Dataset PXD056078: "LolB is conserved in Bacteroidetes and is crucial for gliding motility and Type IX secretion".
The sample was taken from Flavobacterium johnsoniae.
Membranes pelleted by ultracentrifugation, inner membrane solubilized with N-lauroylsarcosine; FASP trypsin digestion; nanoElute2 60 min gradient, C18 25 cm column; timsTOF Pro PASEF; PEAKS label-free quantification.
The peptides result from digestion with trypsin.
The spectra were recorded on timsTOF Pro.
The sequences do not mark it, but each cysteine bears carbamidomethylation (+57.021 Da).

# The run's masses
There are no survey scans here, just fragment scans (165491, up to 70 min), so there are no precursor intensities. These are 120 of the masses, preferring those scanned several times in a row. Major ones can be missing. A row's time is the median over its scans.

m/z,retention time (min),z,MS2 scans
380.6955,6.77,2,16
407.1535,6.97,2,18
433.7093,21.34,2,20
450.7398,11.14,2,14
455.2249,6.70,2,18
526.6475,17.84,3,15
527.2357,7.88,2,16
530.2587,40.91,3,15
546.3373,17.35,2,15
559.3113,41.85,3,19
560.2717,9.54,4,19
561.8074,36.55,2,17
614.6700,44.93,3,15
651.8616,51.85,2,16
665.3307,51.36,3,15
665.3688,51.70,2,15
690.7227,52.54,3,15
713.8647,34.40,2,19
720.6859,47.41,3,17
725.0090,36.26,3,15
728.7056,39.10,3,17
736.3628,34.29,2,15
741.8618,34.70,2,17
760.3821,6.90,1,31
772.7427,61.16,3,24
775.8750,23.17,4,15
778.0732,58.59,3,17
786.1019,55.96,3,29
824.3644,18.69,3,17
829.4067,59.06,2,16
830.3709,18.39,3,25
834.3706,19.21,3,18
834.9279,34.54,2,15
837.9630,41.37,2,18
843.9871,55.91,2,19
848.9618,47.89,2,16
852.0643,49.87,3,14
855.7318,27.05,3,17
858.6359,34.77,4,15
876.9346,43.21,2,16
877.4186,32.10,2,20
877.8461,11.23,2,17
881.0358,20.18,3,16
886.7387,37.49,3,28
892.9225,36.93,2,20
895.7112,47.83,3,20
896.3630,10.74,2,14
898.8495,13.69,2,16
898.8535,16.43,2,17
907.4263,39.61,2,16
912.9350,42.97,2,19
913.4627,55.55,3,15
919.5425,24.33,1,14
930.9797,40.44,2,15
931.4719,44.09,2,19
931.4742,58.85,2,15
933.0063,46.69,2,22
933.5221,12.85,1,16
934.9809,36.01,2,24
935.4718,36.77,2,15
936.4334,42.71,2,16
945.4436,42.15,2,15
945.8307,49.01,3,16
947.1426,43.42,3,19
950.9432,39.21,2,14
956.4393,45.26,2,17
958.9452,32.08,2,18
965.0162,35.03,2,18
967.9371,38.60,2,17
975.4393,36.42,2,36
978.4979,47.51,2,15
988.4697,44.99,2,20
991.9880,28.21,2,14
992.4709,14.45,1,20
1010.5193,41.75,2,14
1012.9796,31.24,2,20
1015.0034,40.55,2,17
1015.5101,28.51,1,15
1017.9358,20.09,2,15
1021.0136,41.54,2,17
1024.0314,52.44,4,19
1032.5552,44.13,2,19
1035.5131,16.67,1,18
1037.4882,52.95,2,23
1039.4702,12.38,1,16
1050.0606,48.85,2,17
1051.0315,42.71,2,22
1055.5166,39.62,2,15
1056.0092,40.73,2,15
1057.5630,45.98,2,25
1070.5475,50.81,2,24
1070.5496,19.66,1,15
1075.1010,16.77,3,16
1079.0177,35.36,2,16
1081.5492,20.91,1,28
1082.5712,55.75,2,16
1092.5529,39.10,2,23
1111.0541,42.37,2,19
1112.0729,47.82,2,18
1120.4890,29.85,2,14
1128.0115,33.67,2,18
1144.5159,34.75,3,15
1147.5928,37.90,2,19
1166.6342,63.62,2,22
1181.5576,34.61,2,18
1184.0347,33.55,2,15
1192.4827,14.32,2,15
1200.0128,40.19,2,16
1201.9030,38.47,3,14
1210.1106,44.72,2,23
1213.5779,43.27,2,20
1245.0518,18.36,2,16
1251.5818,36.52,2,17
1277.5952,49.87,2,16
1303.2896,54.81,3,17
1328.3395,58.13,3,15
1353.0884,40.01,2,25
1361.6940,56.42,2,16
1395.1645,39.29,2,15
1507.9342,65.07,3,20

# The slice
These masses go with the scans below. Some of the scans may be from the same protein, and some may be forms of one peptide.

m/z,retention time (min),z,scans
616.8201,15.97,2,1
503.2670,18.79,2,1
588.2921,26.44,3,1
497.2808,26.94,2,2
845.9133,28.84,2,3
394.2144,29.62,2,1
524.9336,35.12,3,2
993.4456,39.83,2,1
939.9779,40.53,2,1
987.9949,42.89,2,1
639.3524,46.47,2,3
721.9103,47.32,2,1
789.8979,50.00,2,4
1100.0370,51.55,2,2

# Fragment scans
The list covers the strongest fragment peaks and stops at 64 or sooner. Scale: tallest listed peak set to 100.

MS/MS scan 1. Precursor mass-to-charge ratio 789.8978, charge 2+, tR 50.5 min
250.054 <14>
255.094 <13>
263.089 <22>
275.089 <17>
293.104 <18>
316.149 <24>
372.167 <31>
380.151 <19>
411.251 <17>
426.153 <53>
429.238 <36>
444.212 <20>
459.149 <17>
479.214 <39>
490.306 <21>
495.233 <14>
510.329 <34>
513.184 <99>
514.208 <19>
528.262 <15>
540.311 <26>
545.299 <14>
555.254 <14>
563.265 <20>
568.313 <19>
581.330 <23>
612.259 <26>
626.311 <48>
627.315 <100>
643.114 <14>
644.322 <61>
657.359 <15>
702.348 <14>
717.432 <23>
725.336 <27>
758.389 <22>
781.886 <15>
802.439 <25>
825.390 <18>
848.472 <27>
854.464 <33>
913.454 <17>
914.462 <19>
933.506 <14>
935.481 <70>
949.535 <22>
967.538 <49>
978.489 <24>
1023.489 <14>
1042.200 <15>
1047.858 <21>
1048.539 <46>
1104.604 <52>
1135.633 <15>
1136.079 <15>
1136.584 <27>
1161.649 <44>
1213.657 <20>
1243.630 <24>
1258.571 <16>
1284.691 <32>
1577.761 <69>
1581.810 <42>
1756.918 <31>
Peptide call: SLDLNTPIIVSYED, 0.99
Protein: Uncharacterized protein (Fjoh_2066, A5FI72)
Annotated peaks:
- y2, 263.089
- y3, 426.153
- y4, 513.184
- y5, 612.259
- y6, 725.336
- y8, 935.481
- b3, 316.149
- b4, 429.238
- b6, 644.322
- b8, 854.464
- b9, 967.538
- b6-H2O, 626.311
- b9-H2O, 949.535
- b11-H2O, 1135.633
- int. DLNT, 444.212
- int. VSYE, 479.214
- int. PIIVS, 510.329

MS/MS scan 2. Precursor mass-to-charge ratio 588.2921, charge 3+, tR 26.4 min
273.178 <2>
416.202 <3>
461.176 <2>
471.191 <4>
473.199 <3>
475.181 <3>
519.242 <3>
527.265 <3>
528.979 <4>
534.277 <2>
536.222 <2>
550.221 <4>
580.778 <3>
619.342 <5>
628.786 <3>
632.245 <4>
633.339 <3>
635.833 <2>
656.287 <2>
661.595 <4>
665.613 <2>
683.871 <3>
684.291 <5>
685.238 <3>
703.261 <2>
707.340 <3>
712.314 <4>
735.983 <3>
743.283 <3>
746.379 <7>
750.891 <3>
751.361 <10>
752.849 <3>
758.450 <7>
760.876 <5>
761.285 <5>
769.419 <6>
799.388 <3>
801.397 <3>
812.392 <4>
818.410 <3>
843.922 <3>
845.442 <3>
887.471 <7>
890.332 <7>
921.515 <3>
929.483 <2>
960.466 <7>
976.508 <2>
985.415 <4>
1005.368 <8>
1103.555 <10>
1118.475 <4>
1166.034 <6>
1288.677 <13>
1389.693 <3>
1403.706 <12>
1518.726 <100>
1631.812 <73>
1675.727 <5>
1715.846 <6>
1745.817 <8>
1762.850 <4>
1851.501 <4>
Peptide call: MIDDGKSEEEINLAAK, 0.90
Protein: DUF4375 domain-containing protein (SAMN05444388_11832, A0A1M5VKM5)
Annotated peaks:
- y7, 758.450
- y8, 887.471
- y10, 1103.555
- y12, 1288.677
- y13, 1403.706
- y14, 1518.726
- y15, 1631.812
- b4, 475.181
- y12-H2O^2, 635.833
- y14-NH3^2, 751.361
- precursor, 1762.850

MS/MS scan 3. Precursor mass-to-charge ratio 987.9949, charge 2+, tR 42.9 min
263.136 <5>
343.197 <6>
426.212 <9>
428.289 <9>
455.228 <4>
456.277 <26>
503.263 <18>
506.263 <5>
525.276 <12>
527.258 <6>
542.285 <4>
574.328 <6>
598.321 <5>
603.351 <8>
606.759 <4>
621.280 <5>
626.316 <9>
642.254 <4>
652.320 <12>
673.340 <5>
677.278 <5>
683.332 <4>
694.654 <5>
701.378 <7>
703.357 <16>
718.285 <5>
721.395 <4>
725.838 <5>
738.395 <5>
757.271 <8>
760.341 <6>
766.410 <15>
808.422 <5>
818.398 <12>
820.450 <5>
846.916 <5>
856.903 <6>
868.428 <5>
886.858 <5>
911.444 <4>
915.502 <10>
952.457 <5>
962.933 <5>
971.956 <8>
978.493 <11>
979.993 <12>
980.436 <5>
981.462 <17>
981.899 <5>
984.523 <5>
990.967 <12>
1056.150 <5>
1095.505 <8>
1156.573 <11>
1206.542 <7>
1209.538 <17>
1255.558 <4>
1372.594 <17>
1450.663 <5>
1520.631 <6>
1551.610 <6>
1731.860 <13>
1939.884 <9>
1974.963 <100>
Peptide call: SGVVLFYNNYDSLQEAR, 0.90
Protein: Endonuclease/Exonuclease/phosphatase family protein (SAMN05444388_10313, A0A1M5KBP6)
Annotated peaks:
- y4, 503.263
- y7, 818.398
- y8, 981.462
- y9, 1095.505
- y10, 1209.538
- y11, 1372.594
- y12^2, 760.341
- y14, 1731.860
- b4, 343.197
- b5, 456.277
- b6, 603.351
- b7, 766.410
- y5-H2O, 598.321
- b11-NH3, 1255.558
- a5, 428.289
- precursor, 1974.963

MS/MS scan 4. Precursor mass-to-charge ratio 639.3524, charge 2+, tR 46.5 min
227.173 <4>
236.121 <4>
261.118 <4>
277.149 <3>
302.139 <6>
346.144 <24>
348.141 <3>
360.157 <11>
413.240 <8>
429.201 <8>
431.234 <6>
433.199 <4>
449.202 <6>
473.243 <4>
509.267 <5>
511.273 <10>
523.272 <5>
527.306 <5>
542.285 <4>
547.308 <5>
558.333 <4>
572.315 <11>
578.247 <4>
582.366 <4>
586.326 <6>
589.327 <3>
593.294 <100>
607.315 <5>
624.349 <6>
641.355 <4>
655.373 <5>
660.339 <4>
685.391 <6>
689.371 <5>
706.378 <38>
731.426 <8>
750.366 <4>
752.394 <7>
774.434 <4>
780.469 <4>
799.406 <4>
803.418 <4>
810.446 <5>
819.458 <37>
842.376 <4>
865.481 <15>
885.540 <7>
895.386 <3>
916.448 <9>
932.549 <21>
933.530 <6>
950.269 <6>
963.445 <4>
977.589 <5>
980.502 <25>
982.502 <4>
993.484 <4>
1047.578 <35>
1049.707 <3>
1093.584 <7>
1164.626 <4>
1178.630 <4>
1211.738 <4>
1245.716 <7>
Peptide call: VMDLLLPYADK, 0.90
Protein: DUF4375 domain-containing protein (SAMN05444388_11832, A0A1M5VKM5)
Annotated peaks:
- y5, 593.294
- y6, 706.378
- y7, 819.458
- y8, 932.549
- y9, 1047.578
- y10, 1178.630
- b3, 346.144
- b5, 572.315
- b6, 685.391
- int. MDL, 360.157
- int. MDLL, 473.243
Likely co-fragmented peptide: LALDLEIATYR [z=2] - b4 413.240, y6 752.394, y7 865.481, y8 980.502, y10 1164.626

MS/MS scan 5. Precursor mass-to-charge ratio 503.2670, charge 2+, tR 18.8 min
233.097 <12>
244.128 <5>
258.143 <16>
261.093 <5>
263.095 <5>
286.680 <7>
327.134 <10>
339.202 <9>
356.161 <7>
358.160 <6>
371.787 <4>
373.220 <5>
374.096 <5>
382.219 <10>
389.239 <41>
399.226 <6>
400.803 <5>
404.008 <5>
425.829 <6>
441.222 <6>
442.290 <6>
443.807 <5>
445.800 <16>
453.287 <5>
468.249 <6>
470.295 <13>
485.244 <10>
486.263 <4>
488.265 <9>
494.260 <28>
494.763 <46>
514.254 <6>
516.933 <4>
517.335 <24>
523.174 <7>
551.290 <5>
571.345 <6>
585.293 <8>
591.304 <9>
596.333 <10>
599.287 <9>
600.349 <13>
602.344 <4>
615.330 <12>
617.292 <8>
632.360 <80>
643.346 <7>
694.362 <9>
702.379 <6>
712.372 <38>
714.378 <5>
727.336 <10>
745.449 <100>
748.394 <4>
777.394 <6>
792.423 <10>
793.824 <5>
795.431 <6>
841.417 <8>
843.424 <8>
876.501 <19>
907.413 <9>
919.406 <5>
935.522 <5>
Peptide call: EMIDKLEK, 0.99
Protein: HTH cro/C1-type domain-containing protein (Fjoh_2854, A5FFZ5)
Annotated peaks:
- y3, 389.239
- y4, 517.335
- y5, 632.360
- y6, 745.449
- y6^2, 373.220
- y7, 876.501
- b2, 261.093
- b5, 617.292
- y2-H2O, 258.143
- y5-NH3, 615.330
- b3-H2O, 356.161
- b5-H2O, 599.287
- b6-H2O, 712.372
- b7-H2O, 841.417
- a2, 233.097
- precursor-H2O^2, 494.260
- precursor-NH3^2, 494.763
- int. DK, 244.128
- int. IDKL, 470.295

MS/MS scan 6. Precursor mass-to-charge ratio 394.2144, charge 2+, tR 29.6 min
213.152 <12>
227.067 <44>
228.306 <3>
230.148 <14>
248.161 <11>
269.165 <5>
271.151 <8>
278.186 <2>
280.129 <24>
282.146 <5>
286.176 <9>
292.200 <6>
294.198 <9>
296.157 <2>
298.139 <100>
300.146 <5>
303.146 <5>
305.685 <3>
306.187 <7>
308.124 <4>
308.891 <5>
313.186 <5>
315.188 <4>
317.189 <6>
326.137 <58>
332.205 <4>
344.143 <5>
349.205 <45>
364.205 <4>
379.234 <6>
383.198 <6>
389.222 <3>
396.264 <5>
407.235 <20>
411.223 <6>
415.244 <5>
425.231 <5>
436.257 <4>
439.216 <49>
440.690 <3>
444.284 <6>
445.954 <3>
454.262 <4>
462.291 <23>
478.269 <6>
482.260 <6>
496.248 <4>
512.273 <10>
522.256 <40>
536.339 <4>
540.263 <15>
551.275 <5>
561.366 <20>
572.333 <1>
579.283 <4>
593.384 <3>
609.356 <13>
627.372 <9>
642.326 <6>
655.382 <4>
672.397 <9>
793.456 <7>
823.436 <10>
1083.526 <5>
Peptide call: not identified

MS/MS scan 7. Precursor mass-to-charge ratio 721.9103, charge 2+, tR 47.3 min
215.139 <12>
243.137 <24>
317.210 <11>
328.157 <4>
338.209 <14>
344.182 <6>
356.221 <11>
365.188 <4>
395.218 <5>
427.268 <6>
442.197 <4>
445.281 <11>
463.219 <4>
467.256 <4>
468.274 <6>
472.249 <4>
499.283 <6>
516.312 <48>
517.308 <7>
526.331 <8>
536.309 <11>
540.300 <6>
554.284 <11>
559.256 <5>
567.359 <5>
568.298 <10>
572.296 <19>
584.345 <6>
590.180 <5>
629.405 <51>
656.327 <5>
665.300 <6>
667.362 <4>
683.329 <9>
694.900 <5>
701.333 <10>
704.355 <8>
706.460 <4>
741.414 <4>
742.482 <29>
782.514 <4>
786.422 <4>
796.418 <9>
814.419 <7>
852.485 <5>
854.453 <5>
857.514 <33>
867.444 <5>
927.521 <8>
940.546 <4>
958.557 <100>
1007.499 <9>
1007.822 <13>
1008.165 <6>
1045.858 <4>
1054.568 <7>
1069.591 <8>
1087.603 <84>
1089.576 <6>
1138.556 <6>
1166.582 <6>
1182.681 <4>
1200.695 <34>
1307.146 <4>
Peptide call: ELIETDILAQVAK, 0.99
Protein: HTH cro/C1-type domain-containing protein (Fjoh_2854, A5FFZ5)
Annotated peaks:
- y4, 445.281
- y5, 516.312
- y6, 629.405
- y7, 742.482
- y8, 857.514
- y9, 958.557
- y10, 1087.603
- y11, 1200.695
- b2, 243.137
- b3, 356.221
- b6, 701.333
- b7, 814.419
- b8, 927.521
- y4-H2O, 427.268
- y5-NH3, 499.283
- y9-H2O, 940.546
- y10-H2O, 1069.591
- y11-H2O, 1182.681
- b3-H2O, 338.209
- b4-H2O, 467.256
- b5-H2O, 568.298
- b6-H2O, 683.329
- b7-H2O, 796.418
- a2, 215.139
- int. IET, 344.182

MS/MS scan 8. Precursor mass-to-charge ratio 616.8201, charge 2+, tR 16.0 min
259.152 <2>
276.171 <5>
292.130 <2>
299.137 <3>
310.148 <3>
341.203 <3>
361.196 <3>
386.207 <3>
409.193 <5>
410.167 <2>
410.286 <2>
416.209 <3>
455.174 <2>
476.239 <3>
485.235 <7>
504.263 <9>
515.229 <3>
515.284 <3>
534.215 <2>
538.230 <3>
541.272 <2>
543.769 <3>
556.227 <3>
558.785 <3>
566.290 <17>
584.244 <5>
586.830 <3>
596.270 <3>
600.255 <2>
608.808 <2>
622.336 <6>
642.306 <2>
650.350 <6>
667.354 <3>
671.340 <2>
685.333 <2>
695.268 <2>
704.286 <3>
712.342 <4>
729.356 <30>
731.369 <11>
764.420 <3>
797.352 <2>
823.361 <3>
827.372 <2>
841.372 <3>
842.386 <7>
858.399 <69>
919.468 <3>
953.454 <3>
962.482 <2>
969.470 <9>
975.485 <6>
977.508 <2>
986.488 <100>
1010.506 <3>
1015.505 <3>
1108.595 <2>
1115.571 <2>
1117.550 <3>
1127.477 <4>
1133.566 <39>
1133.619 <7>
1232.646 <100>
Peptide call: VFKEYYQQK, 0.99
Protein: DUF4375 domain-containing protein (SAMN05444388_11832, A0A1M5VKM5)
Annotated peaks:
- y4, 566.290
- y5, 729.356
- y6, 858.399
- y7, 986.488
- y8, 1133.566
- b5, 667.354
- b8^2, 543.769
- y3-NH3, 386.207
- y5-NH3, 712.342
- y6-NH3, 841.372
- y7-NH3, 969.470
- y7-NH3^2, 485.235
- y8-H2O, 1115.571
- int. FK, 276.171
- int. YQ, 292.130

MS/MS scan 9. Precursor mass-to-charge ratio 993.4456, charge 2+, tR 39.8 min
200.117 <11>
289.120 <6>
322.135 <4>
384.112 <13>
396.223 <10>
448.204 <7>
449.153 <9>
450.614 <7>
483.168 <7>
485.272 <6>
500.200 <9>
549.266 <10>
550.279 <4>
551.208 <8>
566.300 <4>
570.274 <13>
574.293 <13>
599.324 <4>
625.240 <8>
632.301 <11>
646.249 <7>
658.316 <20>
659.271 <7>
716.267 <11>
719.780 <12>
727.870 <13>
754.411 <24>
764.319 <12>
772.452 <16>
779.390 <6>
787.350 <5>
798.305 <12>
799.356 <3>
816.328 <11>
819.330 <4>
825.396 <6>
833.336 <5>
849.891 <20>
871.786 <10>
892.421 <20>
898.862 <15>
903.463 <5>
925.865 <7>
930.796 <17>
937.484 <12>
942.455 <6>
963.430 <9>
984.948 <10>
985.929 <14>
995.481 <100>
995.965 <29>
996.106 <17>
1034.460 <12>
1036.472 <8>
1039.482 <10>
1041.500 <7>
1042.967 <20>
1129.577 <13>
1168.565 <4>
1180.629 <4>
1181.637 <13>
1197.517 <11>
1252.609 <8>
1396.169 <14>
Peptide call: SSNCVDAVNFYYGNTFK, 0.90
Protein: DUF4375 domain-containing protein (SAMN05444388_11832, A0A1M5VKM5)
Annotated peaks:
- y5, 566.300
- y7, 892.421
- y8, 1039.482
- y10, 1252.609
- b3, 289.120
- b4, 449.153
- b8, 833.336
- y5-NH3, 549.266
- b7-H2O, 716.267
- b8-NH3, 816.328
- precursor-NH3^2, 984.948

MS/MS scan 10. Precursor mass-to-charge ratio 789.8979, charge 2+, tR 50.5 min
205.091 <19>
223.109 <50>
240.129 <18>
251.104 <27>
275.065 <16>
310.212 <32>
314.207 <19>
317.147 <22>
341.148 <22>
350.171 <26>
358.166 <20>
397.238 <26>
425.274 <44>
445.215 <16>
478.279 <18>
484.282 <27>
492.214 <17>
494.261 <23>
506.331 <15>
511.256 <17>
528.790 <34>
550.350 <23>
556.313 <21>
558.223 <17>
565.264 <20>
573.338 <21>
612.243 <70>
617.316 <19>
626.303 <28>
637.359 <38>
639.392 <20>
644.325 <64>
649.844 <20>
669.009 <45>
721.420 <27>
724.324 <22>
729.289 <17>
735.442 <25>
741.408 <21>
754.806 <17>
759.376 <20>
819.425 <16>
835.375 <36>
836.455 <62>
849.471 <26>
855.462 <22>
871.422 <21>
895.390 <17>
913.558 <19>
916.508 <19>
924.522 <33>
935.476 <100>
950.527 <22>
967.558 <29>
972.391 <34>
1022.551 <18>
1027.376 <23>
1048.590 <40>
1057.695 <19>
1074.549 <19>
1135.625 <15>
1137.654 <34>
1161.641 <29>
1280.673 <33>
Same precursor as scan 1 and at about the same time. Shared peaks include that scan's b6, b9 and y8.
Peptide call: SLDLNTPIIVSYED, 0.60
Protein: Uncharacterized protein (Fjoh_2066, A5FI72), if the peptide is right
Annotated peaks:
- y5, 612.243
- y8, 935.476
- b6, 644.325
- b9, 967.558
- b6-H2O, 626.303
- b8-H2O, 836.455
- b9-NH3, 950.527
- b10-H2O, 1048.590
- b11-H2O, 1135.625
- int. VSY, 350.171
- int. TPII, 425.274

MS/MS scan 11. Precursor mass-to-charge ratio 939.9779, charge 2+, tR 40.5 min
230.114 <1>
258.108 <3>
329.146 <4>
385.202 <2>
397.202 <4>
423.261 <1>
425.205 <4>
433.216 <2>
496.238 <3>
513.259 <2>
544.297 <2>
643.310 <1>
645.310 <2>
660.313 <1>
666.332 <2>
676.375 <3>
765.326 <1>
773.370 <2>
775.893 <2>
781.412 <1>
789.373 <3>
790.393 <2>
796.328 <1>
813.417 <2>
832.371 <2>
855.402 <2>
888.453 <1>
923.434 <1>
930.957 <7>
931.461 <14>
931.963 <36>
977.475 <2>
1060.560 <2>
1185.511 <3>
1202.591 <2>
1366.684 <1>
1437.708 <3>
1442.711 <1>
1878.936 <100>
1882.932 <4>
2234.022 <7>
Peptide call: QEALAFELGEDWSQKK, 0.90
Protein: HTH cro/C1-type domain-containing protein (Fjoh_2854, A5FFZ5)
Annotated peaks:
- y5, 676.375
- y8, 977.475
- y11, 1366.684
- y12, 1437.708
- y13^2, 775.893
- b2, 258.108
- b3, 329.146
- b5, 513.259
- b7, 789.373
- y10-NH3, 1202.591
- b4-NH3, 425.205
- b5-NH3, 496.238
- b6-NH3, 643.310
- a2, 230.114
- precursor-H2O^2, 930.957
- precursor-NH3^2, 931.461

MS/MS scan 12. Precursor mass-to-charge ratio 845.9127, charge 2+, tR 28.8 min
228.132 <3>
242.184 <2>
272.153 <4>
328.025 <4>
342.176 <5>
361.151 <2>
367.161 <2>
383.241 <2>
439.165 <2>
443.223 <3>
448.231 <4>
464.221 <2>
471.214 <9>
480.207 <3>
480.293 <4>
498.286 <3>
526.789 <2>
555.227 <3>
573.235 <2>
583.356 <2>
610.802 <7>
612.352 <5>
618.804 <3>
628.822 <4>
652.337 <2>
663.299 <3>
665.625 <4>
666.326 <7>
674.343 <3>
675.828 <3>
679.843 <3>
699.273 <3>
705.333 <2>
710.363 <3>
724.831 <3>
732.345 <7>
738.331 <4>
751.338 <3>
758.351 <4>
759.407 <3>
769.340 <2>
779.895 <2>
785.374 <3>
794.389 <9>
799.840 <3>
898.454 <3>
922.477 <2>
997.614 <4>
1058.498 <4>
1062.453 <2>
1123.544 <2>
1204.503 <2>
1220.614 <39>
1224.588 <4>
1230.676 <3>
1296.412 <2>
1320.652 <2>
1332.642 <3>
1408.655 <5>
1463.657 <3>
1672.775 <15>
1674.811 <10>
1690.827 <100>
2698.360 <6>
Peptide call: NLNEPNSYFNHTLK, 0.99
Protein: cellulase (SAMN05444388_101923, A0A1M5HMJ3)
Annotated peaks:
- y5, 612.352
- y6, 759.407
- y7, 922.477
- y9, 1123.544
- y10, 1220.614
- y10^2, 610.802
- y12, 1463.657
- y12^2, 732.345
- b2, 228.132
- b3, 342.176
- b4, 471.214
- b7, 769.340
- y2-H2O, 242.184
- y4-H2O, 480.293
- y11-H2O^2, 666.326
- b7-H2O, 751.338
- b9-NH3, 1062.453
- a4, 443.223

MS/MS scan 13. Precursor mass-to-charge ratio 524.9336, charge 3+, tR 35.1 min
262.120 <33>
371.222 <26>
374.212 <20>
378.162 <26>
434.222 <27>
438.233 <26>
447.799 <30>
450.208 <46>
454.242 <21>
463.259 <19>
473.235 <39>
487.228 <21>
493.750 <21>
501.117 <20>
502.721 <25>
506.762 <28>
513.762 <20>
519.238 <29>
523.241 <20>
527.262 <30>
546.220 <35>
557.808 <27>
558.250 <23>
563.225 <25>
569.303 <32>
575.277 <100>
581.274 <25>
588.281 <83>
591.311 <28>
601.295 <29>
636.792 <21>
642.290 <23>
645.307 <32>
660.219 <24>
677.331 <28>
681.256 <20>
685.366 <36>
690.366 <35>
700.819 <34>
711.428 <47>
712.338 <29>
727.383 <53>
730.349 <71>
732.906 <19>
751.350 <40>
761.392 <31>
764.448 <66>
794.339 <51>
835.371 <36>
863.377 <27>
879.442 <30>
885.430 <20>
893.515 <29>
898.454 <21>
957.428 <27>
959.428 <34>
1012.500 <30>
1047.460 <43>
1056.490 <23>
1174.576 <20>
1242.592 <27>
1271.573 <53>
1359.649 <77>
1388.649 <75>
Peptide call: IAVDYLWHGNADAK, 0.90
Protein: cellulase (SAMN05444388_101923, A0A1M5HMJ3)
Annotated peaks:
- y6, 575.277
- y7, 712.338
- y10, 1174.576
- y11^2, 645.307
- y12, 1388.649
- y13^2, 730.349
- y6-NH3, 558.250
- y11-H2O, 1271.573
- y11-NH3^2, 636.792

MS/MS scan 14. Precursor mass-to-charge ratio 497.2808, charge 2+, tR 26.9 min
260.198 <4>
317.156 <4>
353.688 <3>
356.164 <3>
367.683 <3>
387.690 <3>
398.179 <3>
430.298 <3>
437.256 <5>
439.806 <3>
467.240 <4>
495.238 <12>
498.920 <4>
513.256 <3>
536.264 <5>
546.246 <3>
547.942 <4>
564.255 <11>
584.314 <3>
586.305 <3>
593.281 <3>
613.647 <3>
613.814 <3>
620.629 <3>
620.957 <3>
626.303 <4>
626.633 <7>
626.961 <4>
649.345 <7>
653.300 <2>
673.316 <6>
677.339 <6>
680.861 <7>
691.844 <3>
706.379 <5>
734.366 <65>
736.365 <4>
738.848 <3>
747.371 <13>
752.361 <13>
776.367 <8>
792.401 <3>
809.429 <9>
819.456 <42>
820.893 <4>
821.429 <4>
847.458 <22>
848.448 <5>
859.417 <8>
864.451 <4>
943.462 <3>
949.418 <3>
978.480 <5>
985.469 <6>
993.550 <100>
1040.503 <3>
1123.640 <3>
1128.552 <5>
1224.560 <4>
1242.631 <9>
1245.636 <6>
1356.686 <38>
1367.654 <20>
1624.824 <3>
Peptide call: FREMLGIK, 0.90
Protein: HTH cro/C1-type domain-containing protein (Fjoh_2854, A5FFZ5)
Annotated peaks:
- y2, 260.198
- y4, 430.298
- b4, 564.255
- b5, 677.339
- b6, 734.366
- b6^2, 367.683
- b7, 847.458
- b4-H2O, 546.246
- a4, 536.264
- a5, 649.345
- precursor, 993.550

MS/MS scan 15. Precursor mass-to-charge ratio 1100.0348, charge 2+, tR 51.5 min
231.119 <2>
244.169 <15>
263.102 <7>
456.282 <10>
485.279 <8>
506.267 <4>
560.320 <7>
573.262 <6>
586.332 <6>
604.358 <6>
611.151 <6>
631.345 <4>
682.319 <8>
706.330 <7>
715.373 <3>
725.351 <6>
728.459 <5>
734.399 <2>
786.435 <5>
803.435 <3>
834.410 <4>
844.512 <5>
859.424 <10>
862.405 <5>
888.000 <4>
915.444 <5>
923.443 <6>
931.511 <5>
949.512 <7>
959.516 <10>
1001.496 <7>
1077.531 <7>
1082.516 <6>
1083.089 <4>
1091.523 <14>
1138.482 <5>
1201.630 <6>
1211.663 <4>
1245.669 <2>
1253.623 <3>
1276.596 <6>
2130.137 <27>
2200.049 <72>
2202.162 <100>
Peptide call: AGIELFEYAQEVQTNDFPK, 0.90
Protein: DUF4375 domain-containing protein (SAMN05444388_11832, A0A1M5VKM5)
Annotated peaks:
- y2, 244.169
- y4, 506.267
- y9, 1077.531
- y11, 1276.596
- b6, 631.345
- b8, 923.443
- precursor-NH3^2, 1091.523

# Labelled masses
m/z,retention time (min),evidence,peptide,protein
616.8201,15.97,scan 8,VFKEYYQQK,DUF4375 domain-containing protein (A0A1M5VKM5)
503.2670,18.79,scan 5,EMIDKLEK,HTH cro/C1-type domain-containing protein (A5FFZ5)
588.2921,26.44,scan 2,MIDDGKSEEEINLAAK,DUF4375 domain-containing protein (A0A1M5VKM5)
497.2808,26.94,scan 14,FREMLGIK,HTH cro/C1-type domain-containing protein (A5FFZ5)
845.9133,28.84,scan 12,NLNEPNSYFNHTLK,cellulase (A0A1M5HMJ3)
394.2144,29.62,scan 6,no label,-
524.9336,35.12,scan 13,IAVDYLWHGNADAK,cellulase (A0A1M5HMJ3)
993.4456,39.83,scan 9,SSNCVDAVNFYYGNTFK,DUF4375 domain-containing protein (A0A1M5VKM5)
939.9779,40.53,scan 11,QEALAFELGEDWSQKK,HTH cro/C1-type domain-containing protein (A5FFZ5)
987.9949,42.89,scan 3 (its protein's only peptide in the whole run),SGVVLFYNNYDSLQEAR,Endonuclease/Exonuclease/phosphatase family protein (A0A1M5KBP6) (rests on one peptide)
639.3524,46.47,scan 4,VMDLLLPYADK,DUF4375 domain-containing protein (A0A1M5VKM5)
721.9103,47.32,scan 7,ELIETDILAQVAK,HTH cro/C1-type domain-containing protein (A5FFZ5)
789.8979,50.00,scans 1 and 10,SLDLNTPIIVSYED,Uncharacterized protein (A5FI72)
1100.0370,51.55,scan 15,AGIELFEYAQEVQTNDFPK,DUF4375 domain-containing protein (A0A1M5VKM5)

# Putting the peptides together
- Scans 2, 4, 8, 9 and 15: 5 peptides of DUF4375 domain-containing protein (SAMN05444388_11832, A0A1M5VKM5). These scans cover residues 48-56, 73-89, 110-128, 132-147 and 164-174 of its 182 residues.
- Scans 5, 7, 11 and 14: 4 peptides of HTH cro/C1-type domain-containing protein (Fjoh_2854, A5FFZ5). These scans cover residues 15-38, 46-58 and 119-126 of its 131 residues.
- Scans 12 and 13: 2 peptides of cellulase (SAMN05444388_101923, A0A1M5HMJ3). These scans cover residues 271-284 and 349-362 of its 465 residues.